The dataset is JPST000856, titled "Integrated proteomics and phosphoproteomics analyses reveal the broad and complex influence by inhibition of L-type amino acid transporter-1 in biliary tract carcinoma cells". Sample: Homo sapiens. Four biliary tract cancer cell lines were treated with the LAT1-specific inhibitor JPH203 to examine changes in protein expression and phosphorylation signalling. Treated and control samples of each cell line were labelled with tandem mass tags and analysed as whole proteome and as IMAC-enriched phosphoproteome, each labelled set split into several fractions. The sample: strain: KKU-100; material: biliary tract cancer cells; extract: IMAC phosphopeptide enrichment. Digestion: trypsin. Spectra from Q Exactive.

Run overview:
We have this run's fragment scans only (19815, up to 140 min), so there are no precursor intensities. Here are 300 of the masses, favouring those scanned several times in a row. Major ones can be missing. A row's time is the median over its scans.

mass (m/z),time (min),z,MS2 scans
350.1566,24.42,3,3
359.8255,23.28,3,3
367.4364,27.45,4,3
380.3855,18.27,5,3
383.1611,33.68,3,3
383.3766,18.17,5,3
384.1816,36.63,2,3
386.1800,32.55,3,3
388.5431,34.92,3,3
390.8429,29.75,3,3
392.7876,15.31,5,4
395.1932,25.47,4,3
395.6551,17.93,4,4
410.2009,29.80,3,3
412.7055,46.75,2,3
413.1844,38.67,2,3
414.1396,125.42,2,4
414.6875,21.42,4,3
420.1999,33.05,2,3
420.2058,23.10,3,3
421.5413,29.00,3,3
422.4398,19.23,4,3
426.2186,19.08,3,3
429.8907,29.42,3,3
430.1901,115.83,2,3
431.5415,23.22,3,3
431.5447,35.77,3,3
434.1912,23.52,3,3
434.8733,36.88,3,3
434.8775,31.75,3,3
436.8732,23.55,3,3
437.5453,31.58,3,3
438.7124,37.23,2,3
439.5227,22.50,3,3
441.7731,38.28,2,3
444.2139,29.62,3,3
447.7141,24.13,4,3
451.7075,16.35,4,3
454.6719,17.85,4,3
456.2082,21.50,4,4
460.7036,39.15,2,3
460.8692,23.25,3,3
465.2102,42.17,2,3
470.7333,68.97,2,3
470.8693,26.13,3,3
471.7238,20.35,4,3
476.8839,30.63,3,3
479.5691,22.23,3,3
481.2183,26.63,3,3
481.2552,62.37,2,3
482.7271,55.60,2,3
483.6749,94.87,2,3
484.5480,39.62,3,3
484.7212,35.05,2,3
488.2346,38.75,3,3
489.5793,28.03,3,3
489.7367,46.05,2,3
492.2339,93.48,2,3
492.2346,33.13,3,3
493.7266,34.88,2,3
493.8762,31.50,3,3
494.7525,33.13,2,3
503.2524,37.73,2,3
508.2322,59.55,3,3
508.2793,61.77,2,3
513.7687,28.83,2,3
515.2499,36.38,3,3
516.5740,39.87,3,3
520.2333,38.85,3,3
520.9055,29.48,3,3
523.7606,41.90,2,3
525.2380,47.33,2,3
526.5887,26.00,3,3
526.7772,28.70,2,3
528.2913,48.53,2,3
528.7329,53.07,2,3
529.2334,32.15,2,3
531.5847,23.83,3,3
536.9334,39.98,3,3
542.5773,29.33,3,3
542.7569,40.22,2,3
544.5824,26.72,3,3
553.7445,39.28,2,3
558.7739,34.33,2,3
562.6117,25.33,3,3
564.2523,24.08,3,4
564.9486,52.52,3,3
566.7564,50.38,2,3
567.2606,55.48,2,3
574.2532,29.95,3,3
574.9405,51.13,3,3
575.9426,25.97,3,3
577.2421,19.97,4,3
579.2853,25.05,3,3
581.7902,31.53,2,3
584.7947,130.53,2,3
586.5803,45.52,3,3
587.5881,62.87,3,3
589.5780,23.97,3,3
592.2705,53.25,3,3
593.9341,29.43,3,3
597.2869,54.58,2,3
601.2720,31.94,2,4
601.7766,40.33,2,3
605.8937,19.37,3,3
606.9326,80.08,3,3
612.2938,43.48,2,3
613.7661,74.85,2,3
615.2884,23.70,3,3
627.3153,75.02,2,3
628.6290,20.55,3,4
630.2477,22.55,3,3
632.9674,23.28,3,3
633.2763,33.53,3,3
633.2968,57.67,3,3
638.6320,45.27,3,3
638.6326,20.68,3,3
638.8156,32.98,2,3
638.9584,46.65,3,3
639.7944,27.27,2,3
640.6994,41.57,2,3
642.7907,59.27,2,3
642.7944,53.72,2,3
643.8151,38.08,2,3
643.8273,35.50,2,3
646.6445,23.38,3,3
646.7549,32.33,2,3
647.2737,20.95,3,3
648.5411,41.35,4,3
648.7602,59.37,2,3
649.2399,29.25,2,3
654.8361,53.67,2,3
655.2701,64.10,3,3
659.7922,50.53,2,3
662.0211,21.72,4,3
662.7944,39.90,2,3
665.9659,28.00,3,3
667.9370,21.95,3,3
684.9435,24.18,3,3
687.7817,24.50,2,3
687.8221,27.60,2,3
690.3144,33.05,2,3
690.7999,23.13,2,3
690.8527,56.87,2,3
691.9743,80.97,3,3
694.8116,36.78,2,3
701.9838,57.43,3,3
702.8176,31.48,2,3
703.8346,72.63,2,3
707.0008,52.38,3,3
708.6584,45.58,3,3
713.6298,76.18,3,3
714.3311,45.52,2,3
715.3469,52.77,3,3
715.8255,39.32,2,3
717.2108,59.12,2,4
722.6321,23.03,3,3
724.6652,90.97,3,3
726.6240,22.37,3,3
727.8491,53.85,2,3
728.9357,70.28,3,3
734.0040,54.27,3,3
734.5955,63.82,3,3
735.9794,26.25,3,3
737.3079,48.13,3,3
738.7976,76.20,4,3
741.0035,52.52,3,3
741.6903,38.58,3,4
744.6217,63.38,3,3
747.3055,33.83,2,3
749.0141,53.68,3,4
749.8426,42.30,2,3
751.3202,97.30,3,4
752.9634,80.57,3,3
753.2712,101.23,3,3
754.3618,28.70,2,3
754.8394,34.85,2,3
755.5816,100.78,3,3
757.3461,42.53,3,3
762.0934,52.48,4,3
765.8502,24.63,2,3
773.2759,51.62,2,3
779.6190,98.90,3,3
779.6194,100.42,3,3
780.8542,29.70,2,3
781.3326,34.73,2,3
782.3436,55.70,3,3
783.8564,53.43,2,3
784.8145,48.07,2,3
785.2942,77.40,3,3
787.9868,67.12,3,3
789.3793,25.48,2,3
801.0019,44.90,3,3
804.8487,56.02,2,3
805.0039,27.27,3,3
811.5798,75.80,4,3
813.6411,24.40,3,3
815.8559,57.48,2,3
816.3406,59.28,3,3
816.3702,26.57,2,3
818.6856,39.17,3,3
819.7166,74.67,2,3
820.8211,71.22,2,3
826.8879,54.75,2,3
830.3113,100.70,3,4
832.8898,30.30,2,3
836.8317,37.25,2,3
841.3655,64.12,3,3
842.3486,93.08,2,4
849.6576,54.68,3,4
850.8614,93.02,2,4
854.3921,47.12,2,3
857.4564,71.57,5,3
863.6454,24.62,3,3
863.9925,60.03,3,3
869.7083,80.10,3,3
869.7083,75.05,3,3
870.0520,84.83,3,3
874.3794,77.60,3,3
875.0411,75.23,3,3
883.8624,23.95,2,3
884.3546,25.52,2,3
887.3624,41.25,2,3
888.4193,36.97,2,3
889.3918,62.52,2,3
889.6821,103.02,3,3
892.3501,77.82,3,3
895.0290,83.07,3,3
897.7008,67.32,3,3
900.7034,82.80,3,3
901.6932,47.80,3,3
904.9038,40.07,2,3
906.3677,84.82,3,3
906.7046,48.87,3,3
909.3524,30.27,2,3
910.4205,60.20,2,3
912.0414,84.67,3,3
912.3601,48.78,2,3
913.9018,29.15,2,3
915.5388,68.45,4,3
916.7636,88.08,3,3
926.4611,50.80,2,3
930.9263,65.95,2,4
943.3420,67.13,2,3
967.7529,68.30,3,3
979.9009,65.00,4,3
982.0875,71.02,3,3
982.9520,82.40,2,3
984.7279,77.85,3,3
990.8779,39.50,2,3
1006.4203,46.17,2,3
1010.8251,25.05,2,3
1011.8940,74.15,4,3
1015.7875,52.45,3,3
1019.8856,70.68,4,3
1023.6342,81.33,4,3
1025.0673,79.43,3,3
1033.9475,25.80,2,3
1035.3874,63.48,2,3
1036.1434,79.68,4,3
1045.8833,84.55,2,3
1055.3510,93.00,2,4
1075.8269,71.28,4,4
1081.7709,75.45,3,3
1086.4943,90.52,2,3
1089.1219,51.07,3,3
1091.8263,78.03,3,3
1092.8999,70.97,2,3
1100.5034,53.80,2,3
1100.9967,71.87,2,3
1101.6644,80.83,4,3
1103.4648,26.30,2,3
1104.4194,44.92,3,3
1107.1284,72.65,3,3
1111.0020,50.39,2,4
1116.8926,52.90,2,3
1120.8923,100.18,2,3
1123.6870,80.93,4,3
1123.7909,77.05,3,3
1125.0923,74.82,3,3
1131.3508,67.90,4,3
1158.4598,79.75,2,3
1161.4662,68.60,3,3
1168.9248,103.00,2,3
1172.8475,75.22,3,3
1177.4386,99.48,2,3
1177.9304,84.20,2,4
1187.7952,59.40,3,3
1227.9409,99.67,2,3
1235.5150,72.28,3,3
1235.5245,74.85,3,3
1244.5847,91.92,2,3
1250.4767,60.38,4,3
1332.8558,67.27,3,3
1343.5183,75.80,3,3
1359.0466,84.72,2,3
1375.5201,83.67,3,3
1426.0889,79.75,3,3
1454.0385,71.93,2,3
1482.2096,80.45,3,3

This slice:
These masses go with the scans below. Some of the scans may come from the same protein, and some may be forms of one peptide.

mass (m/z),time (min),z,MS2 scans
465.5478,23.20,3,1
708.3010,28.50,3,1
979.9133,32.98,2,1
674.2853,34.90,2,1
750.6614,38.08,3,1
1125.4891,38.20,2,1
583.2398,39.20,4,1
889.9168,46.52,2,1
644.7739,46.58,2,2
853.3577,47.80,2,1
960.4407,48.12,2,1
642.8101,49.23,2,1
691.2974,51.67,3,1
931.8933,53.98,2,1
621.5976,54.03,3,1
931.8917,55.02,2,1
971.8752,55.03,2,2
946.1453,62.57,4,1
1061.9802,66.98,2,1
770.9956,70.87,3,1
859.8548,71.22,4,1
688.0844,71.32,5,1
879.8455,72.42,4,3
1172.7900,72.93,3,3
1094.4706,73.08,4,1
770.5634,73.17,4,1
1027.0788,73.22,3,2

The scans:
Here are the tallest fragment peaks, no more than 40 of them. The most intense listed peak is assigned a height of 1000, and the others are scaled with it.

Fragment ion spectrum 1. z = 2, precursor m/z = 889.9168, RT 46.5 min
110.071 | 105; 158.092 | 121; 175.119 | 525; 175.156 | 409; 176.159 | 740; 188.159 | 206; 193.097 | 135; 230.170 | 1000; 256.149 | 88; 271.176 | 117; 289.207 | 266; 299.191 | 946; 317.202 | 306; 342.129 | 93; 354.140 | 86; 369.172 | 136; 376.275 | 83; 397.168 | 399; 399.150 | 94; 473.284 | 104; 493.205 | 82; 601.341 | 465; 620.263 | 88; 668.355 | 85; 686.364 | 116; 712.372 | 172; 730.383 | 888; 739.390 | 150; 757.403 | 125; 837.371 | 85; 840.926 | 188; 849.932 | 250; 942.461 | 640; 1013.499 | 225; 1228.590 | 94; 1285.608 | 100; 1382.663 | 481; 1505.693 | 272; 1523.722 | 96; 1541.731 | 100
What it could be:
- [TMT6plex]-S[Phospho]PGSQAPDEGAGGALR (0.99)
Source protein: Zinc finger protein GLI4 (GLI4, P10075)
Interpreted peaks: y1-NH3 = 158.092, y1 = 175.119, whole tag = 230.170, y2-NH3 = 271.176, PDE internal = 342.129, a1 = 369.172, b1 = 397.168, PDEG internal = 399.150, y5 = 473.284, y7 = 601.341, b4-H2O = 620.263, b5-H3PO4 = 668.355, y8-H2O = 712.372, y8 = 730.383, b6-H3PO4 = 739.390, b6 = 837.371, parent-H3PO4++ = 840.926, y10 = 942.461, y11 = 1013.499, y13 = 1228.590, y14 = 1285.608, y15 = 1382.663

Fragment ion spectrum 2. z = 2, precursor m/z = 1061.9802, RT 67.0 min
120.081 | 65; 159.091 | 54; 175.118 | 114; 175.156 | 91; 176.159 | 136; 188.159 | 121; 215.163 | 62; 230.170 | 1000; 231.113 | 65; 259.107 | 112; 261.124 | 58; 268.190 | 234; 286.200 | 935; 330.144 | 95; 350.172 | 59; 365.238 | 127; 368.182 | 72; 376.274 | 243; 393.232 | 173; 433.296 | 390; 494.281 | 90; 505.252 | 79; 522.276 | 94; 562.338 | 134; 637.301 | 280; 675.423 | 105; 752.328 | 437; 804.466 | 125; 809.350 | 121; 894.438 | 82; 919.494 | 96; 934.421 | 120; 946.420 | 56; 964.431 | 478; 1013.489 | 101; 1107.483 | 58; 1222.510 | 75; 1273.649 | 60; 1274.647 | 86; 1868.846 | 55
What it could be:
- [TMT6plex]-YEDDGIS[Phospho]DDEIEGK[TMT6plex] (0.99)
Source protein: Lysine-specific demethylase 2A (KDM2A, Q9Y2K7)
Interpreted peaks: whole tag = 230.170, a1 = 365.238, y1 = 376.274, b1 = 393.232, y2 = 433.296, a2 = 494.281, b2 = 522.276, y3 = 562.338, b3 = 637.301, y4 = 675.423, b4 = 752.328, y5 = 804.466, b5 = 809.350, y6 = 919.494, y10-H3PO4 = 1273.649, y10-H3PO4 iso1 = 1274.647

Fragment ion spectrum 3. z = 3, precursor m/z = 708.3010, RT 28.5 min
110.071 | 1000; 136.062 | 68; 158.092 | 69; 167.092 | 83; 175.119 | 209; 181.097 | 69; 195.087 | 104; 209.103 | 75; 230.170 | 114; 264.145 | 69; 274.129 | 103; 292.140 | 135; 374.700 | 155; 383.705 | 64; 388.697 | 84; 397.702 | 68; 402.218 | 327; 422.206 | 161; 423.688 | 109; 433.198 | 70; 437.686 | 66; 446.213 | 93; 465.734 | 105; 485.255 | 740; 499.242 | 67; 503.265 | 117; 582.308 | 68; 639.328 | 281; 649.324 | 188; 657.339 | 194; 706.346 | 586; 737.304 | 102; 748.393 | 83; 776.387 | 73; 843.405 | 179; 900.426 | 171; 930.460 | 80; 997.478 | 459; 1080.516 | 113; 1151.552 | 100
What it could be:
- [TMT6plex]-GDT[Phospho]PGHAT[Phospho]PGHGGATSSAR (0.99)
Source protein: Splicing factor 3B subunit 1 (SF3B1, O75533)
Interpreted peaks: Imm-H = 110.071, y1-NH3 = 158.092, GH-CO internal = 167.092, y1 = 175.119, GH internal = 195.087, HA internal = 209.103, whole tag = 230.170, PGH internal = 292.140, b6-H3PO4++ = 388.697, b2 = 402.218, y9++ = 422.206, b6++ = 437.686, b3-H3PO4 = 485.255, y11++ = 499.242, b4-H3PO4 = 582.308, b5-H3PO4 = 639.328, y7 = 649.324, y8 = 706.346, b5 = 737.304, b6-H3PO4 = 776.387, y9 = 843.405, y10 = 900.426, y11 = 997.478, y12-H3PO4 = 1080.516, y13-H3PO4 = 1151.552

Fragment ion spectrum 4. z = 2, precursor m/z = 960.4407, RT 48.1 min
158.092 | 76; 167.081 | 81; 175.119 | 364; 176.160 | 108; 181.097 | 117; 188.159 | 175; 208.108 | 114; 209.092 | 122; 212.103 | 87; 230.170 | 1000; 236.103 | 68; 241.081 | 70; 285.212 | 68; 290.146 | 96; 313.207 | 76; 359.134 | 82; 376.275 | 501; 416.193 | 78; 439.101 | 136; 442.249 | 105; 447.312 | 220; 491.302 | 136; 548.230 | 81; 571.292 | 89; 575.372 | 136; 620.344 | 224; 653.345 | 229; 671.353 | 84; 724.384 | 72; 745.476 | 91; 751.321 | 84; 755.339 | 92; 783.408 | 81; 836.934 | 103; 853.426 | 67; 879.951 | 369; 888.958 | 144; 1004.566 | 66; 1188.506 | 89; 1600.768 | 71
What it could be:
- [TMT6plex]-M[Oxidation]EES[Phospho]DEEAVQAK[TMT6plex] (0.90)
Source protein: Lysine-specific demethylase 2A (KDM2A, Q9Y2K7)
Interpreted peaks: whole tag = 230.170, y1 = 376.275, b2-CH4SO = 442.249, y2 = 447.312, b3-CH4SO = 571.292, y3 = 575.372, y5 = 745.476

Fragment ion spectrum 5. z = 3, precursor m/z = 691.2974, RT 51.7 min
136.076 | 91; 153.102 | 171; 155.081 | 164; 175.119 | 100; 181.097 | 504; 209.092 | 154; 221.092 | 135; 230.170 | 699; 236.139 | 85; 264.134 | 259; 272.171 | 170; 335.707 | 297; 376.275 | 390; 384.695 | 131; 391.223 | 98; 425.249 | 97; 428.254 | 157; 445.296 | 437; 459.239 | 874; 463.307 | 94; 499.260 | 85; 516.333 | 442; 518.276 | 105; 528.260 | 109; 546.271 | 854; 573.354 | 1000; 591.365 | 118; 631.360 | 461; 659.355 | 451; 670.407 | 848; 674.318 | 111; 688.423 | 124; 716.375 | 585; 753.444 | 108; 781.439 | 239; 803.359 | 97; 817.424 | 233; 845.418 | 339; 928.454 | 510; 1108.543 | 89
What it could be: no reliable match

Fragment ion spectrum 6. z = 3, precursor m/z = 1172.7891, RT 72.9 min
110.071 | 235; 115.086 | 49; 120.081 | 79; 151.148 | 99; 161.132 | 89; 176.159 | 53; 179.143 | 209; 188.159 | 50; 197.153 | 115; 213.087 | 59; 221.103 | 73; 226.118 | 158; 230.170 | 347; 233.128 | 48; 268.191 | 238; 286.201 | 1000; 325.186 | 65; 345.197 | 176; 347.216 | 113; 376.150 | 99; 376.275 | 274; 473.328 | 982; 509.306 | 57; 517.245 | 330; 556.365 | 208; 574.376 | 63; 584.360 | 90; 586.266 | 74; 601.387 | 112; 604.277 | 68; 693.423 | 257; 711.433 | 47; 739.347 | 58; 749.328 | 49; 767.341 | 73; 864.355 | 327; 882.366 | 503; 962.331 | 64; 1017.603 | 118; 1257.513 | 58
What it could be:
- [TMT6plex]-DGDSYDPYDFS[Phospho]DT[Phospho]EEEM[Oxidation]PQVHT[Phospho]PK[TMT6plex] (0.80)
- [TMT6plex]-DGDSYDPY[Phospho]DFS[Phospho]DTEEEM[Oxidation]PQVHT[Phospho]PK[TMT6plex] (0.05)
Localization is not certain.
Source protein: DNA replication licensing factor MCM3 (MCM3, P25205)
Interpreted peaks (first sequence): Imm-H = 110.071, Imm-F = 120.081, DP internal = 213.087, PQ internal = 226.118, whole tag = 230.170, PQV internal = 325.186, b1 = 345.197, y4-H3PO4++ = 347.216, YDP internal = 376.150, y1 = 376.275, y2 = 473.328, y7-H3PO4++ = 509.306, b3 = 517.245, y3-H3PO4 = 556.365, b4-H2O = 586.266, b4 = 604.277, y4-H3PO4 = 693.423, a5 = 739.347, b5-H2O = 749.328, b5 = 767.341, b6-H2O = 864.355, b6 = 882.366, y7-H3PO4 = 1017.603, b9 = 1257.513

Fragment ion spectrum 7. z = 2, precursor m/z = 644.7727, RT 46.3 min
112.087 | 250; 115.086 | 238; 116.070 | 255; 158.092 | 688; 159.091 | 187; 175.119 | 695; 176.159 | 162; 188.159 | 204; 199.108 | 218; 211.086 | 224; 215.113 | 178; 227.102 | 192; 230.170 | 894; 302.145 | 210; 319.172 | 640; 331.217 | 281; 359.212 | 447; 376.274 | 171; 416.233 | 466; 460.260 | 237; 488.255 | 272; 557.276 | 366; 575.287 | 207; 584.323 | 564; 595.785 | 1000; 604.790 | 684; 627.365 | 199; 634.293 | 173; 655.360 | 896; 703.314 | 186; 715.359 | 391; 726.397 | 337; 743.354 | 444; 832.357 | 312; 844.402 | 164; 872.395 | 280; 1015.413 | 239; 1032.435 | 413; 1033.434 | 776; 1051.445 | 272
What it could be:
- [TMT6plex]-EES[Phospho]WESGR (0.99)
Source protein: Putative RNA-binding protein Luc7-like 1 (LUC7L, Q9NQ29)
Interpreted peaks: Imm-R-NH3 = 112.087, y1-NH3 = 158.092, Imm-W = 159.091, y1 = 175.119, y2-NH3 = 215.113, whole tag = 230.170, y3-NH3 = 302.145, y3 = 319.172, a1 = 331.217, b1 = 359.212, a2 = 460.260, b2 = 488.255, b3-H3PO4 = 557.276, parent-H3PO4++ = 595.785, y5 = 634.293, y6-H3PO4 = 703.314, b4-H3PO4 = 743.354, y7-H3PO4 = 832.357, b5-H3PO4 = 872.395

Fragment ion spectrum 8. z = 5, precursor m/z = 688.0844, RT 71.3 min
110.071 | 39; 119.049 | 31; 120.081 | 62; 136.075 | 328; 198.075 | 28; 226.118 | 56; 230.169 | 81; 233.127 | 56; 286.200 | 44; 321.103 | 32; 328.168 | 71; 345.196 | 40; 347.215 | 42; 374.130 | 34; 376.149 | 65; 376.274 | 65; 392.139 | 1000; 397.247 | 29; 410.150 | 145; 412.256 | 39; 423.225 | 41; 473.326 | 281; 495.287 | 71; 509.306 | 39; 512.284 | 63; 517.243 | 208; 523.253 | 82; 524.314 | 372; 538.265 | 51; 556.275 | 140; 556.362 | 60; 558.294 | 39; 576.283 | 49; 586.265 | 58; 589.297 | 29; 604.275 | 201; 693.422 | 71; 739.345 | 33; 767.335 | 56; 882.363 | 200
What it could be:
- [TMT6plex]-DGDSYDPY[Phospho]DFSDTEEEM[Oxidation]PQVHT[Phospho]PK[TMT6plex] (0.35)
- [TMT6plex]-DGDSYDPYDFS[Phospho]DTEEEM[Oxidation]PQVHT[Phospho]PK[TMT6plex] (0.30)
- [TMT6plex]-DGDSYDPYDFSDT[Phospho]EEEM[Oxidation]PQVHT[Phospho]PK[TMT6plex] (0.25)
Localization is not certain.
Source protein: DNA replication licensing factor MCM3 (MCM3, P25205)
Interpreted peaks (first sequence): Imm-H = 110.071, Imm-F = 120.081, Imm-Y = 136.075, PQ internal = 226.118, whole tag = 230.169, b1 = 345.196, y4-H3PO4++ = 347.215, YDP internal = 376.149, y1 = 376.274, y2 = 473.326, y7-H3PO4++ = 509.306, b3 = 517.243, y3-H3PO4 = 556.362, y7++ = 558.294, a4 = 576.283, b4-H2O = 586.265, b4 = 604.275, y4-H3PO4 = 693.422, a5 = 739.345, b5 = 767.335, b6 = 882.363

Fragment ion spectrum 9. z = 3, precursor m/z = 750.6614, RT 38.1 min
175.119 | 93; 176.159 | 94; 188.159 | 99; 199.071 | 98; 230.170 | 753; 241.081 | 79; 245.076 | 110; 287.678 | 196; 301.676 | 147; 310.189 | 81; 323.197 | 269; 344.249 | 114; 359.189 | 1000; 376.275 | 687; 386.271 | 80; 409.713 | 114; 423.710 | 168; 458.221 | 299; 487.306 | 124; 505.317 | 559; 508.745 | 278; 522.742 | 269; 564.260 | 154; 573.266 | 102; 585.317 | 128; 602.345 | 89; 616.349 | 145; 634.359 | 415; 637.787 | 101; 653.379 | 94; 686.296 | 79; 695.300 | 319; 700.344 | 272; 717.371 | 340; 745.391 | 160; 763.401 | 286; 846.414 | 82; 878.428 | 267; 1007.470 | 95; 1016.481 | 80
What it could be:
- [TMT6plex]-RSEDES[Phospho]ETEDEEEK[TMT6plex] (0.99)
Source protein: DNA replication licensing factor MCM3 (MCM3, P25205)
Interpreted peaks: whole tag = 230.170, ED internal = 245.076, b3++ = 301.676, b4++ = 359.189, y1 = 376.275, b1 = 386.271, b5++ = 423.710, b6-H3PO4++ = 458.221, y2-H2O = 487.306, y2 = 505.317, b7-H3PO4++ = 522.742, b8-H3PO4++ = 573.266, b3-NH3 = 585.317, b3 = 602.345, y3-H2O = 616.349, y3 = 634.359, b9-H3PO4++ = 637.787, b10-H3PO4++ = 695.300, b4-NH3 = 700.344, b4 = 717.371, y4-H2O = 745.391, y4 = 763.401, b5 = 846.414, y5 = 878.428, y6 = 1007.470

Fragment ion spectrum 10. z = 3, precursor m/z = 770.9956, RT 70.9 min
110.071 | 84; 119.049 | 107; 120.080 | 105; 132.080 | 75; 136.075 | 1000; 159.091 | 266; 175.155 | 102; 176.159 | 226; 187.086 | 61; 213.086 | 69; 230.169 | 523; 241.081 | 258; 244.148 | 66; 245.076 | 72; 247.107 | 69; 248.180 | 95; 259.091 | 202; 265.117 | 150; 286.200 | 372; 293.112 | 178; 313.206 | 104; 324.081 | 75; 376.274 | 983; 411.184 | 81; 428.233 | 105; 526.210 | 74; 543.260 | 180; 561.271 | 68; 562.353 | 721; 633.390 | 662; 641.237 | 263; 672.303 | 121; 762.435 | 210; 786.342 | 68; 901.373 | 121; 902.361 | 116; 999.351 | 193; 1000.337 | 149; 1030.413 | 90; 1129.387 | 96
What it could be:
- [TMT6plex]-T[Phospho]DDENDEEEYEAWK[TMT6plex] (0.99)
Source protein: Microfibrillar-associated protein 1 (MFAP1, P55081)
Interpreted peaks: Imm-Y = 136.075, Imm-W = 159.091, whole tag = 230.169, EE-H2O internal = 241.081, DE internal = 245.076, EE internal = 259.091, EY-CO internal = 265.117, EY internal = 293.112, y1 = 376.274, b1 = 411.184, b2-H3PO4 = 428.233, b2 = 526.210, b3-H3PO4 = 543.260, y2 = 562.353, y3 = 633.390, b3 = 641.237, b4-H3PO4 = 672.303, y4 = 762.435, b5-H3PO4 = 786.342, b6-H3PO4 = 901.373, b6 = 999.351, b7-H3PO4 = 1030.413

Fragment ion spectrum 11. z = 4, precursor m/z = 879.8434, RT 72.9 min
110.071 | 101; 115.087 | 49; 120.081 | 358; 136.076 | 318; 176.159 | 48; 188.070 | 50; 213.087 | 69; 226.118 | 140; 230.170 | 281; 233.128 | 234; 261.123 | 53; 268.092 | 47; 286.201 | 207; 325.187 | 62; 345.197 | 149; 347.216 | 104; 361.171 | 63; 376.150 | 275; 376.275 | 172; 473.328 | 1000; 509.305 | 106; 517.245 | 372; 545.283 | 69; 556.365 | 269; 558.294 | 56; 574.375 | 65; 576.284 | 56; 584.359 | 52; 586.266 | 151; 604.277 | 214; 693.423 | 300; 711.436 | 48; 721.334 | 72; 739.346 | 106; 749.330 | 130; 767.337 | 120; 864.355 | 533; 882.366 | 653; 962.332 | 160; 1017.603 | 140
What it could be:
- [TMT6plex]-DGDSYDPYDFS[Phospho]DT[Phospho]EEEM[Oxidation]PQVHT[Phospho]PK[TMT6plex] (0.35)
- [TMT6plex]-DGDSYDPY[Phospho]DFS[Phospho]DTEEEM[Oxidation]PQVHT[Phospho]PK[TMT6plex] (0.30)
- [TMT6plex]-DGDSYDPY[Phospho]DFSDT[Phospho]EEEM[Oxidation]PQVHT[Phospho]PK[TMT6plex] (0.15)
Localization is not certain.
Source protein: DNA replication licensing factor MCM3 (MCM3, P25205), if the peptide is right
Interpreted peaks (first sequence): Imm-H = 110.071, Imm-F = 120.081, Imm-Y = 136.076, DP internal = 213.087, PQ internal = 226.118, whole tag = 230.170, PY-CO internal = 233.128, PY internal = 261.123, PQV internal = 325.187, b1 = 345.197, y4-H3PO4++ = 347.216, YDP internal = 376.150, y1 = 376.275, y2 = 473.328, y7-H3PO4++ = 509.305, b3 = 517.245, y3-H3PO4 = 556.365, y7++ = 558.294, a4 = 576.284, b4-H2O = 586.266, b4 = 604.277, y4-H3PO4 = 693.423, a5 = 739.346, b5-H2O = 749.330, b5 = 767.337, b6-H2O = 864.355, b6 = 882.366, y7-H3PO4 = 1017.603

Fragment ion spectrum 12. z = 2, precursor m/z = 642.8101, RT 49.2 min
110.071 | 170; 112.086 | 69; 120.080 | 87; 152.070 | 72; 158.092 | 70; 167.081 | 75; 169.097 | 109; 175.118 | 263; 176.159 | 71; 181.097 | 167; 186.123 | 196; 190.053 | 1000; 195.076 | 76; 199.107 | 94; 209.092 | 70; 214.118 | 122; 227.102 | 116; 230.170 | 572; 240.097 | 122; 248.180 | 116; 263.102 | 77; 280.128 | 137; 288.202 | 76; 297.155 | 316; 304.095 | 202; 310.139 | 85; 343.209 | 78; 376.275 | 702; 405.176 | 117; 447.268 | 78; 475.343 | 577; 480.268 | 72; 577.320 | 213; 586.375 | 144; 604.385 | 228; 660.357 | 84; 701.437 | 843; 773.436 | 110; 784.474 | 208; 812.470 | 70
What it could be:
- [Acetyl]-M[Oxidation]NVT[Phospho]PEVK[TMT6plex] (0.99)
Source protein: G patch domain-containing protein 4 (GPATCH4, Q5T3I0)
Interpreted peaks: NV-CO internal = 186.123, b1 = 190.053, PE-CO internal = 199.107, PE-H2O internal = 209.092, NV internal = 214.118, PE internal = 227.102, whole tag = 230.170, b2-CH4SO = 240.097, b2 = 304.095, y1 = 376.275, y2 = 475.343, y3-H2O = 586.375, y3 = 604.385, y4 = 701.437, y5-H3PO4 = 784.474

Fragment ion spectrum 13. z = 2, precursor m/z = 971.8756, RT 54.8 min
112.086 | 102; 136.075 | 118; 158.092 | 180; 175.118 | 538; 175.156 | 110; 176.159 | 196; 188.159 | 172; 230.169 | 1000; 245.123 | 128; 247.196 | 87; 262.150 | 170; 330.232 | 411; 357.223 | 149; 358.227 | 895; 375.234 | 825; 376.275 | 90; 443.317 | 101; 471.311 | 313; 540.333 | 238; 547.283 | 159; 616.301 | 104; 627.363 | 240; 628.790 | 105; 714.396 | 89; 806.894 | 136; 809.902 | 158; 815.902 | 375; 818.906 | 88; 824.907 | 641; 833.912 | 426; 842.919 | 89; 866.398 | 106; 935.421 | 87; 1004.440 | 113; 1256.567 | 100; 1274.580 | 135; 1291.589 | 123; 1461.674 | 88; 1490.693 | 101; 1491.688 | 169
What it could be:
- [TMT6plex]-QLS[Phospho]SSS[Phospho]SYS[Phospho]GDISR (0.65)
- [TMT6plex]-QLSS[Phospho]SS[Phospho]SYS[Phospho]GDISR (0.05)
- [TMT6plex]-QLS[Phospho]SSS[Phospho]S[Phospho]YSGDISR (0.05)
Localization is not certain.
Source protein: Multidrug resistance-associated protein 1 (ABCC1, P33527), if the peptide is right
Interpreted peaks (first sequence): Imm-R-NH3 = 112.086, Imm-Y = 136.075, y1-NH3 = 158.092, y1 = 175.118, whole tag = 230.169, y2-NH3 = 245.123, y2 = 262.150, a1 = 330.232, y3-H2O = 357.223, b1 = 358.227, y3 = 375.234, a2 = 443.317, b2 = 471.311, b3-H3PO4 = 540.333, y5 = 547.283, y6-H3PO4 = 616.301, b4-H3PO4 = 627.363, b5-H3PO4 = 714.396, y8-H3PO4 = 866.398

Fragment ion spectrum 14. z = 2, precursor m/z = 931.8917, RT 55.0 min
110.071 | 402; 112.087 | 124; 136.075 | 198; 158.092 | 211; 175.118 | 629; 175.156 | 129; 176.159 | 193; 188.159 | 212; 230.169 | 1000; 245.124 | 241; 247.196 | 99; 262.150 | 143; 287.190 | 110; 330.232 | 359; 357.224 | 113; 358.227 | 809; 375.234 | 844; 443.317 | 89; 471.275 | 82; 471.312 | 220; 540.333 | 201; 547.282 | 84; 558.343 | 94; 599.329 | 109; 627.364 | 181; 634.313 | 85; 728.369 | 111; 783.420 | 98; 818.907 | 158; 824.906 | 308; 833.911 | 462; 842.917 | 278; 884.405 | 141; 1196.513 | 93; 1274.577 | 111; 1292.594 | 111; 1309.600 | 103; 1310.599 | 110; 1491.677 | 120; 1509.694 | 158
What it could be:
- [TMT6plex]-QLSS[Phospho]SS[Phospho]SYSGDISR (0.40)
- [TMT6plex]-QLSS[Phospho]S[Phospho]SSYSGDISR (0.30)
- [TMT6plex]-QLSSS[Phospho]S[Phospho]SYSGDISR (0.10)
- [TMT6plex]-QLS[Phospho]SSS[Phospho]SYSGDISR (0.05)
Localization is not certain.
Source protein: Multidrug resistance-associated protein 1 (ABCC1, P33527)
Interpreted peaks (first sequence): Imm-R-NH3 = 112.087, Imm-Y = 136.075, y1-NH3 = 158.092, y1 = 175.118, whole tag = 230.169, y2-NH3 = 245.124, y2 = 262.150, a1 = 330.232, y3-H2O = 357.224, b1 = 358.227, y3 = 375.234, a2 = 443.317, b2 = 471.312, b3-H2O = 540.333, y5 = 547.282, b3 = 558.343, b4-H3PO4 = 627.364, y6 = 634.313, y8 = 884.405

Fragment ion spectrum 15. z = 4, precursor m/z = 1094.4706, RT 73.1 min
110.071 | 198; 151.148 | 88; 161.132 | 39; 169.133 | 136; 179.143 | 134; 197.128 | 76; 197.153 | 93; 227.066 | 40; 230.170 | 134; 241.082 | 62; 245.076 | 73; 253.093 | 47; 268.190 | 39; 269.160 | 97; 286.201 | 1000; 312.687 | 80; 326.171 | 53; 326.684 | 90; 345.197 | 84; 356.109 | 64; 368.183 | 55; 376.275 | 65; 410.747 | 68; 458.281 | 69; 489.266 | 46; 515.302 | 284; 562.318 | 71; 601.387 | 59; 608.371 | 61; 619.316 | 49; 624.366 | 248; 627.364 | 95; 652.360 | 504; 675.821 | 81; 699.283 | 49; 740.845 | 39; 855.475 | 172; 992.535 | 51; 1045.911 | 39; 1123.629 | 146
What it could be:
- [TMT6plex]-DLGHPVEEEDELESGDQEDEDDES[Phospho]EDPGK[TMT6plex]DLDHI (0.30)
- [TMT6plex]-DLGHPVEEEDELES[Phospho]GDQEDEDDESEDPGK[TMT6plex]DLDHI (0.30)
Localization is not certain.
Source protein: General vesicular transport factor p115 (USO1, O60763), if the peptide is right
Interpreted peaks (first sequence): Imm-H = 110.071, whole tag = 230.170, y2 = 269.160, PVE internal = 326.171, b4++ = 326.684, b1 = 345.197, b2 = 458.281, b7++ = 489.266, b3 = 515.302, y8++ = 562.318, a4 = 624.366, DPGK[TMT6plex] internal = 627.364, b4 = 652.360, b10++ = 675.821, PVEEED internal = 699.283, PGK[TMT6plex]DLD internal = 855.475, y8 = 1123.629

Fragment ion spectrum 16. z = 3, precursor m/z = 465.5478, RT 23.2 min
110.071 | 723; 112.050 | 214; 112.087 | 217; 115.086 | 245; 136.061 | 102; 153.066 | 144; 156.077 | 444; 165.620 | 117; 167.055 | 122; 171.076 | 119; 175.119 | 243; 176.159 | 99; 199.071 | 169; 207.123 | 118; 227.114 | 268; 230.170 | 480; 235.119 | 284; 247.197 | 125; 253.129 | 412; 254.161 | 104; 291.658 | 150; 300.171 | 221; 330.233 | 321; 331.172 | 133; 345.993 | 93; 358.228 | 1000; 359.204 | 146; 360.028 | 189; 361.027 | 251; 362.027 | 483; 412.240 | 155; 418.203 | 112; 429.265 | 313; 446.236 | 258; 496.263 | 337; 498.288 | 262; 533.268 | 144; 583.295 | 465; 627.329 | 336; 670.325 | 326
What it could be:
- [TMT6plex]-QAS[Phospho]ESSSRPH (0.98)
Source protein: Uridine-cytidine kinase 2 (UCK2, Q9BZX2)
Interpreted peaks: Imm-H = 110.071, Imm-R-NH3 = 112.087, y1 = 156.077, whole tag = 230.170, y2-H2O = 235.119, y2 = 253.129, RP internal = 254.161, a1 = 330.233, SSR internal = 331.172, b1 = 358.228, b2-NH3 = 412.240, SSSR internal = 418.203, b2 = 429.265, y4 = 496.263, b3-H3PO4 = 498.288, y5 = 583.295, b4-H3PO4 = 627.329, y6 = 670.325

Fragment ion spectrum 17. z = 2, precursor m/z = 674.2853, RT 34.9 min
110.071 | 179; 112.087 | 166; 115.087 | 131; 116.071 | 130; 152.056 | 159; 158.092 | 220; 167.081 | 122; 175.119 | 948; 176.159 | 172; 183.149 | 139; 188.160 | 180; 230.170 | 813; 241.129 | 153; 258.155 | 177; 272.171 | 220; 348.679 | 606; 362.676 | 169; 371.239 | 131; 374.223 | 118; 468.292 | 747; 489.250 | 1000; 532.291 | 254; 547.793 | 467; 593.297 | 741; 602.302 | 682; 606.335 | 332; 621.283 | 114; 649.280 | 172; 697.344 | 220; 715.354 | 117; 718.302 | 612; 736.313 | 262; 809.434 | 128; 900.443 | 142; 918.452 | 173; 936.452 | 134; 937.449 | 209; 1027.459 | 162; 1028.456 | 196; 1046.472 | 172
What it could be:
- [TMT6plex]-GSDC[Carbamidomethyl]S[Phospho]PIM[Oxidation]R (0.99)
Source protein: Syntabulin (SYBU, Q9NX95)
Interpreted peaks: Imm-R-NH3 = 112.087, y1-NH3 = 158.092, y1 = 175.119, whole tag = 230.170, y2-CH4SO = 258.155, y3-CH4SO = 371.239, b2 = 374.223, y4-CH4SO = 468.292, b3 = 489.250, y4 = 532.291, a4 = 621.283, b4 = 649.280, b5-H3PO4 = 718.302

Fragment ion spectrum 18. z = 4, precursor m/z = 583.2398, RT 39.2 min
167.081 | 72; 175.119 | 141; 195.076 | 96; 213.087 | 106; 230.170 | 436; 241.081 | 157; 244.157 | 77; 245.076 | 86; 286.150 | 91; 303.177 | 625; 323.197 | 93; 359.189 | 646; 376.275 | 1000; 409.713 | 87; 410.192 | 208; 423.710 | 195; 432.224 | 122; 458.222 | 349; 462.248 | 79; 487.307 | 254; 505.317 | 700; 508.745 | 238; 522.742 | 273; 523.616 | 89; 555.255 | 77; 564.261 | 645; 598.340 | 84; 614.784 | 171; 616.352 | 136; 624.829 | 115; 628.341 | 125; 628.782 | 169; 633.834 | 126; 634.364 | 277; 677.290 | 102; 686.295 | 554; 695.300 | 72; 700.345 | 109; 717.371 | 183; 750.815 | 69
Relative to scan 9, this peptide measures about 79.97 Da heavier. The peaks in common include scan 9's b4, b4++, b5++, y1, y2 and y3.
What it could be:
- [TMT6plex]-RSEDES[Phospho]ET[Phospho]EDEEEK[TMT6plex] (0.99)
Source protein: DNA replication licensing factor MCM3 (MCM3, P25205)
Interpreted peaks: whole tag = 230.170, y2-H2O++ = 244.157, ED internal = 245.076, b4++ = 359.189, y1 = 376.275, b5++ = 423.710, b6-H3PO4++ = 458.222, y2-H2O = 487.307, y2 = 505.317, b7-H3PO4++ = 522.742, y3-H2O = 616.352, y3 = 634.364, b4-NH3 = 700.345, b4 = 717.371

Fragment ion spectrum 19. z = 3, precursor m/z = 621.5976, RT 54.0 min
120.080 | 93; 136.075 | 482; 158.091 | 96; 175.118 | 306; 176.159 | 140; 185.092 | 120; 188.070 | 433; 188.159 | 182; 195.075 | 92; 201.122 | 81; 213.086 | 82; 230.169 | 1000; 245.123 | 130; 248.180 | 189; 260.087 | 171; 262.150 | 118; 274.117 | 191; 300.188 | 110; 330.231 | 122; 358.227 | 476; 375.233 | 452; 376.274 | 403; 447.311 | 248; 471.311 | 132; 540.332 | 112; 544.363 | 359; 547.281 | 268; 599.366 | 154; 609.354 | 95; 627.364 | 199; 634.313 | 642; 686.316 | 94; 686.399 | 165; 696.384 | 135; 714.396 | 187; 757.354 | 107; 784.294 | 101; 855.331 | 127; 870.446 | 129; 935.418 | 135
What it could be:
- [TMT6plex]-QLS[Phospho]SSSSY[Phospho]SGDISR (0.25)
- [TMT6plex]-QLS[Phospho]SSSS[Phospho]YSGDISR (0.20)
- [TMT6plex]-QLS[Phospho]SSS[Phospho]SYSGDISR (0.15)
- [TMT6plex]-QLSS[Phospho]SSSY[Phospho]SGDISR (0.05)
Localization is not certain.
Source protein: Multidrug resistance-associated protein 1 (ABCC1, P33527), if the peptide is right
Interpreted peaks (first sequence): Imm-Y = 136.075, y1-NH3 = 158.091, y1 = 175.118, IS internal = 201.122, whole tag = 230.169, y2-NH3 = 245.123, SGD internal = 260.087, y2 = 262.150, a1 = 330.231, b1 = 358.227, y3 = 375.233, b2 = 471.311, b3-H3PO4 = 540.332, y5 = 547.281, b4-H3PO4 = 627.364, y6 = 634.313, b5-H3PO4 = 714.396

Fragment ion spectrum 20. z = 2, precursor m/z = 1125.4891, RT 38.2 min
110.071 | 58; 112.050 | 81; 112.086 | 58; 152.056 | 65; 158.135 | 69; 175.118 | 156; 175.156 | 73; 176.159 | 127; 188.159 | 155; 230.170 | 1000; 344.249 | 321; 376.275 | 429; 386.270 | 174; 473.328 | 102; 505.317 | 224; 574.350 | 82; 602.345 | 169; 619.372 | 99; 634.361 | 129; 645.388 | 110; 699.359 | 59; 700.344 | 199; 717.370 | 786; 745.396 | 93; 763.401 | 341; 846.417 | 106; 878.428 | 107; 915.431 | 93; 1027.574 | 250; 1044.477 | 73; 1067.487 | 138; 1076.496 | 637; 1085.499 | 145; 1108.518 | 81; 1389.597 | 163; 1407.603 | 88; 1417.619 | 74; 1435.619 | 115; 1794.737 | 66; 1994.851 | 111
The same neutral mass as scan 9, in a different charge state and at about the same time. Shared peaks include that scan's b3, b4, b5, y1, y2, y3, y4 and y5.
What it could be:
- [TMT6plex]-RSEDES[Phospho]ETEDEEEK[TMT6plex] (0.98)
Source protein: DNA replication licensing factor MCM3 (MCM3, P25205)
Interpreted peaks: Imm-R-NH3 = 112.086, whole tag = 230.170, y1 = 376.275, b1 = 386.270, y2 = 505.317, a3 = 574.350, b3 = 602.345, y3 = 634.361, b4-H2O = 699.359, b4-NH3 = 700.344, b4 = 717.370, y4-H2O = 745.396, y4 = 763.401, b5 = 846.417, y5 = 878.428, b6-H3PO4 = 915.431, b7-H3PO4 = 1044.477, parent-H3PO4++ = 1076.496, y7 = 1108.518, b10-H3PO4 = 1389.597, y10-H3PO4 = 1435.619

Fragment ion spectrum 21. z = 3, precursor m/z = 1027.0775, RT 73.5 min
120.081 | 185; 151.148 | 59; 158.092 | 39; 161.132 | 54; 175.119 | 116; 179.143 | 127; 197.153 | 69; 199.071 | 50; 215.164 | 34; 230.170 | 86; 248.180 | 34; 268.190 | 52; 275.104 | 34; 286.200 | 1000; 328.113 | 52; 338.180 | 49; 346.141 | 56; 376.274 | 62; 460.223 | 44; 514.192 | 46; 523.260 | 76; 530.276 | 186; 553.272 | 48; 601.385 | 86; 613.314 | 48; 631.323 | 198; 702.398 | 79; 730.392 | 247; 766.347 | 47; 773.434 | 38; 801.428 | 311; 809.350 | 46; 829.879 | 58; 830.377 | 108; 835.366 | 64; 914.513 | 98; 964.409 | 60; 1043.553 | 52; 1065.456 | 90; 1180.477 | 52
What it could be:
- [TMT6plex]-GQDTVAIEGFT[Phospho]DEEDTES[Phospho]GGEGQYR (0.95)
Source protein: Glutamine and serine-rich protein 1 (QSER1, Q2KHR3)
Interpreted peaks: Imm-F = 120.081, y1-NH3 = 158.092, y1 = 175.119, whole tag = 230.170, y2 = 338.180, y4 = 523.260, b3 = 530.276, b4-H2O = 613.314, b4 = 631.323, a5 = 702.398, b5 = 730.392, y7 = 766.347, a6 = 773.434, b6 = 801.428, y8-H3PO4 = 835.366, b7 = 914.513, y9-H3PO4 = 964.409, b8 = 1043.553, y10-H3PO4 = 1065.456, y11-H3PO4 = 1180.477

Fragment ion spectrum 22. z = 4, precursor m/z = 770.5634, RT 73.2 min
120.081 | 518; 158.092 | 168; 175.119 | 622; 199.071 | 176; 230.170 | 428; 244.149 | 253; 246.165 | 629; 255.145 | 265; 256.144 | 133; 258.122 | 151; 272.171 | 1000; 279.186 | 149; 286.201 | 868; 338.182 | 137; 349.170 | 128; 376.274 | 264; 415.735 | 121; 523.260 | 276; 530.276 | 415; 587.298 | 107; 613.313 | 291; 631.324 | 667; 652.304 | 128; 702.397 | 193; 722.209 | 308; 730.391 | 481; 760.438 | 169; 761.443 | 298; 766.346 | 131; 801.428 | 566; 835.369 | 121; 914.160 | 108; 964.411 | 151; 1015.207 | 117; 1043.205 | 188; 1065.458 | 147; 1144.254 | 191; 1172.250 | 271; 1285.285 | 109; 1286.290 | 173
The same neutral mass as scan 21, in a different charge state and at about the same time. Shared peaks include scan 21's b3, b4, b5, b6, y1, y2, y4 and y7.
What it could be:
- [TMT6plex]-GQDTVAIEGFT[Phospho]DEEDTES[Phospho]GGEGQYR (0.95)
Source protein: Glutamine and serine-rich protein 1 (QSER1, Q2KHR3)
Interpreted peaks: Imm-F = 120.081, y1-NH3 = 158.092, y1 = 175.119, whole tag = 230.170, y2 = 338.182, y4 = 523.260, b3 = 530.276, b4-H2O = 613.313, b4 = 631.324, y5 = 652.304, a5 = 702.397, b5 = 730.391, y7 = 766.346, b6 = 801.428, y8-H3PO4 = 835.369, y9-H3PO4 = 964.411, y10-H3PO4 = 1065.458

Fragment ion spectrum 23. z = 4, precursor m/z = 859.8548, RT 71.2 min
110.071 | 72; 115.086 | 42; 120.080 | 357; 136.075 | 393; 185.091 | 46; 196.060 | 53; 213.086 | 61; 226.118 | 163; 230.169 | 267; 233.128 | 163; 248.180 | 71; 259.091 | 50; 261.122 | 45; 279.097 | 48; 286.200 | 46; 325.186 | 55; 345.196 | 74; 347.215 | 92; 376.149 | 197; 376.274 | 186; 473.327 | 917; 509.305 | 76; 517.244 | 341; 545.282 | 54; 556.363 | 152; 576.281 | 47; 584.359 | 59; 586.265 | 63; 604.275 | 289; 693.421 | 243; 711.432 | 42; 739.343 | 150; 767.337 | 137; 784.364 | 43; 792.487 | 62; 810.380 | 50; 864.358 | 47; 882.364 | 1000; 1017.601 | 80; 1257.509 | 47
What it could be:
- [TMT6plex]-DGDSYDPYDFS[Phospho]DTEEEM[Oxidation]PQVHT[Phospho]PK[TMT6plex] (0.55)
- [TMT6plex]-DGDSYDPYDFSDT[Phospho]EEEM[Oxidation]PQVHT[Phospho]PK[TMT6plex] (0.40)
Localization is not certain.
Source protein: DNA replication licensing factor MCM3 (MCM3, P25205)
Interpreted peaks (first sequence): Imm-H = 110.071, Imm-F = 120.080, Imm-Y = 136.075, DP-CO internal = 185.091, DP internal = 213.086, PQ internal = 226.118, whole tag = 230.169, PY-CO internal = 233.128, EE internal = 259.091, PY internal = 261.122, YD internal = 279.097, PQV internal = 325.186, b1 = 345.196, y4-H3PO4++ = 347.215, YDP internal = 376.149, y1 = 376.274, y2 = 473.327, y7-H3PO4++ = 509.305, b3 = 517.244, y3-H3PO4 = 556.363, a4 = 576.281, b4-H2O = 586.265, b4 = 604.275, y4-H3PO4 = 693.421, a5 = 739.343, b5 = 767.337, y5-H3PO4 = 792.487, b6-H2O = 864.358, b6 = 882.364, y7-H3PO4 = 1017.601, b9 = 1257.509

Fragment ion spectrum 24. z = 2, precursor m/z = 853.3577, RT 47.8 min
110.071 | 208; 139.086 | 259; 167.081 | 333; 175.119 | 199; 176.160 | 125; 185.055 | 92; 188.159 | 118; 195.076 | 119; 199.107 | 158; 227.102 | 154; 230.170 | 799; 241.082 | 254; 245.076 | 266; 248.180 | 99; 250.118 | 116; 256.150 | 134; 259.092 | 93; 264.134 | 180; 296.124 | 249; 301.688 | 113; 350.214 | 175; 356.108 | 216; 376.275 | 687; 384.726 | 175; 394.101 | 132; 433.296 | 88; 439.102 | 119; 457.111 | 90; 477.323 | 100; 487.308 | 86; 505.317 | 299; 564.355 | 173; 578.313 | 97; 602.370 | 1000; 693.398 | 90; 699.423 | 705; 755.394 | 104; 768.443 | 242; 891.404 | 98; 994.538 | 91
What it could be: none found

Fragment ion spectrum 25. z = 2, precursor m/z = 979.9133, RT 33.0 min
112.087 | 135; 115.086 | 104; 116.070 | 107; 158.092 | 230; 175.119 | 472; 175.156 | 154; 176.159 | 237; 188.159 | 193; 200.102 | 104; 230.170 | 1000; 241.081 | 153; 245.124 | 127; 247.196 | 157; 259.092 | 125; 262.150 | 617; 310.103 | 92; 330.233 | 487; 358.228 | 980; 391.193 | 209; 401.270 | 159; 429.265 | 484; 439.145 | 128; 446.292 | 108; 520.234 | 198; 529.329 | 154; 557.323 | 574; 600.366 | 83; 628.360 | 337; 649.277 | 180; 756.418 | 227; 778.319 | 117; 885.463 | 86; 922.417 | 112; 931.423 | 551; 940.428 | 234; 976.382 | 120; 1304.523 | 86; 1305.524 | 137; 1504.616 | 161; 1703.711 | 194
What it could be:
- [TMT6plex]-QAQAQES[Phospho]EEEEESR (0.99)
Source protein: DnaJ homolog subfamily C member 17 (DNAJC17, Q9NVM6)
Interpreted peaks: Imm-R-NH3 = 112.087, y1-NH3 = 158.092, y1 = 175.119, AQ internal = 200.102, whole tag = 230.170, EE-H2O internal = 241.081, y2-NH3 = 245.124, EE internal = 259.092, y2 = 262.150, a1 = 330.233, b1 = 358.228, y3 = 391.193, a2 = 401.270, b2 = 429.265, y4 = 520.234, a3 = 529.329, b3 = 557.323, a4 = 600.366, b4 = 628.360, y5 = 649.277, b5 = 756.418, y6 = 778.319, b6 = 885.463, y8-H3PO4 = 976.382, y11-H3PO4 = 1304.523, y11-H3PO4 iso1 = 1305.524

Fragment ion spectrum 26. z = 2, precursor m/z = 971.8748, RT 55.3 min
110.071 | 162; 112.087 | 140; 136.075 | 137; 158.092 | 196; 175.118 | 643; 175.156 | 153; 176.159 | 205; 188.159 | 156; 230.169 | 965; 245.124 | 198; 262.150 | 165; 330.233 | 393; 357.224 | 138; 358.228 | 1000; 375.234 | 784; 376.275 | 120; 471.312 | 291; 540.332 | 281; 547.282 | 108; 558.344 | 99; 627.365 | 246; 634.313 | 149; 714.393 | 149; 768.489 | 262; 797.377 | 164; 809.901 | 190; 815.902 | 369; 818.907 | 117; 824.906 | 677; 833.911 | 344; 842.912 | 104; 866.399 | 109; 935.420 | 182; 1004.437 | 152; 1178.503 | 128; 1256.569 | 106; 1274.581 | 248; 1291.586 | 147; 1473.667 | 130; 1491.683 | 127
What it could be:
- [TMT6plex]-QLSS[Phospho]SS[Phospho]S[Phospho]YSGDISR (0.55)
- [TMT6plex]-QLSSS[Phospho]S[Phospho]S[Phospho]YSGDISR (0.25)
- [TMT6plex]-QLSS[Phospho]S[Phospho]SS[Phospho]YSGDISR (0.05)
- [TMT6plex]-QLS[Phospho]SSS[Phospho]S[Phospho]YSGDISR (0.05)
Localization is not certain.
Source protein: Multidrug resistance-associated protein 1 (ABCC1, P33527)
Interpreted peaks (first sequence): Imm-R-NH3 = 112.087, Imm-Y = 136.075, y1-NH3 = 158.092, y1 = 175.118, whole tag = 230.169, y2-NH3 = 245.124, y2 = 262.150, a1 = 330.233, y3-H2O = 357.224, b1 = 358.228, y3 = 375.234, b2 = 471.312, b3-H2O = 540.332, y5 = 547.282, b3 = 558.344, b4-H3PO4 = 627.365, y6 = 634.313, b5-H3PO4 = 714.393, y7 = 797.377, y8-H3PO4 = 866.399

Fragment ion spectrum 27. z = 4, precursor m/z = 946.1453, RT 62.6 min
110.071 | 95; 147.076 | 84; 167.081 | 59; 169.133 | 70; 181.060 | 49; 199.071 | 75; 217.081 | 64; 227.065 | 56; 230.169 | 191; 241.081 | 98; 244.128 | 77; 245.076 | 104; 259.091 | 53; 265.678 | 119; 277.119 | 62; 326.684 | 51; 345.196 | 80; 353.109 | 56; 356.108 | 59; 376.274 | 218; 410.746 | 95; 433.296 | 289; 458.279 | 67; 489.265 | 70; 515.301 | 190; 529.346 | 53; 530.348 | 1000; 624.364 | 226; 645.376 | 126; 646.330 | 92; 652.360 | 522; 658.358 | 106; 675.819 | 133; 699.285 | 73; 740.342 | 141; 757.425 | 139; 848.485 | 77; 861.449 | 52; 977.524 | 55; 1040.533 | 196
What it could be:
- [TMT6plex]-DLGHPVEEEDELES[Phospho]GDQEDEDDESEDPGK[TMT6plex] (0.85)
- [TMT6plex]-DLGHPVEEEDELESGDQEDEDDES[Phospho]EDPGK[TMT6plex] (0.05)
Localization is not certain.
Source protein: General vesicular transport factor p115 (USO1, O60763)
Interpreted peaks (first sequence): Imm-H = 110.071, ES-H2O internal = 199.071, ES internal = 217.081, ED-H2O internal = 227.065, whole tag = 230.169, EE-H2O internal = 241.081, ED internal = 245.076, EE internal = 259.091, y3++ = 265.678, b4++ = 326.684, b1 = 345.196, y1 = 376.274, y2 = 433.296, b2 = 458.279, b7++ = 489.265, b3 = 515.301, y3 = 530.348, a4 = 624.364, y4 = 645.376, b4 = 652.360, b10++ = 675.819, PVEEED internal = 699.285, b11++ = 740.342, b6 = 848.485, y6 = 861.449, b7 = 977.524

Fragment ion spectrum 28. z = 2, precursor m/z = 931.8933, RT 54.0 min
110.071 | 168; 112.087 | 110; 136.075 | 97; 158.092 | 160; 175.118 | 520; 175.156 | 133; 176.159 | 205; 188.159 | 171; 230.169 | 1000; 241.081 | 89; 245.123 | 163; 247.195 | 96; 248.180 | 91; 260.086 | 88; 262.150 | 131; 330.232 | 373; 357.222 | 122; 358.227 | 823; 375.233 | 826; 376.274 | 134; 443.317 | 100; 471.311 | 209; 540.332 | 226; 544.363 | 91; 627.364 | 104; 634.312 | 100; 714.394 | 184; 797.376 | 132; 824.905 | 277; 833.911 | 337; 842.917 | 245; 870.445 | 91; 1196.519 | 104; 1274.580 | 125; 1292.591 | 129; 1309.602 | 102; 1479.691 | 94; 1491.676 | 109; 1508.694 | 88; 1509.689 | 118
What it could be:
- [TMT6plex]-QLS[Phospho]SSSS[Phospho]YSGDISR (0.50)
- [TMT6plex]-QLS[Phospho]SSS[Phospho]SYSGDISR (0.30)
- [TMT6plex]-QLSS[Phospho]SSS[Phospho]YSGDISR (0.05)
Localization is not certain.
Source protein: Multidrug resistance-associated protein 1 (ABCC1, P33527)
Interpreted peaks (first sequence): Imm-R-NH3 = 112.087, Imm-Y = 136.075, y1-NH3 = 158.092, y1 = 175.118, whole tag = 230.169, y2-NH3 = 245.123, SGD internal = 260.086, y2 = 262.150, a1 = 330.232, y3-H2O = 357.222, b1 = 358.227, y3 = 375.233, a2 = 443.317, b2 = 471.311, b3-H3PO4 = 540.332, b4-H3PO4 = 627.364, y6 = 634.312, b5-H3PO4 = 714.394, y7 = 797.376

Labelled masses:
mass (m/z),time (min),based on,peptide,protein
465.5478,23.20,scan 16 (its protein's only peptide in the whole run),[TMT6plex]-QAS[Phospho]ESSSRPH,UCK2 (rests on one peptide)
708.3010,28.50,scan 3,[TMT6plex]-GDT[Phospho]PGHAT[Phospho]PGHGGATSSAR,SF3B1
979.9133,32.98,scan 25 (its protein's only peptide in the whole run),[TMT6plex]-QAQAQES[Phospho]EEEEESR,DNAJC17 (rests on one peptide)
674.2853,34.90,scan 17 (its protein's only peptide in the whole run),[TMT6plex]-GSDC[Carbamidomethyl]S[Phospho]PIM[Oxidation]R,SYBU (rests on one peptide)
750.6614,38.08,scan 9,[TMT6plex]-RSEDES[Phospho]ETEDEEEK[TMT6plex],MCM3
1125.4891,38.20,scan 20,[TMT6plex]-RSEDES[Phospho]ETEDEEEK[TMT6plex],MCM3
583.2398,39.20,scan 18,[TMT6plex]-RSEDES[Phospho]ET[Phospho]EDEEEK[TMT6plex],MCM3
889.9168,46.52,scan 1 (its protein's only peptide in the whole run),[TMT6plex]-S[Phospho]PGSQAPDEGAGGALR,GLI4 (rests on one peptide)
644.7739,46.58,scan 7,[TMT6plex]-EES[Phospho]WESGR,LUC7L
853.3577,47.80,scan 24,not assigned,-
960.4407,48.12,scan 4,[TMT6plex]-M[Oxidation]EES[Phospho]DEEAVQAK[TMT6plex],KDM2A
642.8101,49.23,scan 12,[Acetyl]-M[Oxidation]NVT[Phospho]PEVK[TMT6plex],GPATCH4
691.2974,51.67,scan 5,not assigned,-
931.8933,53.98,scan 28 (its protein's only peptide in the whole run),[TMT6plex]-QLS[Phospho]SSSS[Phospho]YSGDISR (site uncertain),ABCC1 (rests on one peptide)
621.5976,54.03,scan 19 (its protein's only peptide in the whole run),[TMT6plex]-QLS[Phospho]SSSSY[Phospho]SGDISR (only a guess),"ABCC1, if the peptide is right (rests on one peptide)"
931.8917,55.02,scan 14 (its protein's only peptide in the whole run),[TMT6plex]-QLSS[Phospho]SS[Phospho]SYSGDISR (site uncertain),ABCC1 (rests on one peptide)
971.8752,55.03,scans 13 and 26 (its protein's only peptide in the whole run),[TMT6plex]-QLS[Phospho]SSS[Phospho]SYS[Phospho]GDISR (uncertain),"ABCC1, if the peptide is right (rests on one peptide)"
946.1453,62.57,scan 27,[TMT6plex]-DLGHPVEEEDELES[Phospho]GDQEDEDDESEDPGK[TMT6plex] (site uncertain),USO1
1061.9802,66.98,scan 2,[TMT6plex]-YEDDGIS[Phospho]DDEIEGK[TMT6plex],KDM2A
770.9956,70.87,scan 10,[TMT6plex]-T[Phospho]DDENDEEEYEAWK[TMT6plex],MFAP1
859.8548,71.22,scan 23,[TMT6plex]-DGDSYDPYDFS[Phospho]DTEEEM[Oxidation]PQVHT[Phospho]PK[TMT6plex] (site uncertain),MCM3
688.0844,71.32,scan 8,[TMT6plex]-DGDSYDPY[Phospho]DFSDTEEEM[Oxidation]PQVHT[Phospho]PK[TMT6plex] (site uncertain),MCM3
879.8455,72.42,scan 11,[TMT6plex]-DGDSYDPYDFS[Phospho]DT[Phospho]EEEM[Oxidation]PQVHT[Phospho]PK[TMT6plex] (only a guess),"MCM3, if the peptide is right"
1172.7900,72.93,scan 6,[TMT6plex]-DGDSYDPYDFS[Phospho]DT[Phospho]EEEM[Oxidation]PQVHT[Phospho]PK[TMT6plex] (site uncertain),MCM3
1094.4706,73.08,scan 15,[TMT6plex]-DLGHPVEEEDELESGDQEDEDDES[Phospho]EDPGK[TMT6plex]DLDHI (only a guess),"USO1, if the peptide is right"
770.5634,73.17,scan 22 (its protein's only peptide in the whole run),[TMT6plex]-GQDTVAIEGFT[Phospho]DEEDTES[Phospho]GGEGQYR,QSER1 (rests on one peptide)
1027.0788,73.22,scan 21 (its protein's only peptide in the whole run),[TMT6plex]-GQDTVAIEGFT[Phospho]DEEDTES[Phospho]GGEGQYR,QSER1 (rests on one peptide)

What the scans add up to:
- Scans 2 and 4: 2 peptides of Lysine-specific demethylase 2A (KDM2A, Q9Y2K7). These scans cover residues 22-35 and 689-700 of its 1162 residues.
- Scans 6, 8, 9, 18, 20 and 23: 2 peptides of DNA replication licensing factor MCM3 (MCM3, P25205). These scans cover residues 667-680 and 701-724 of its 808 residues. Scan 11 may belong here too.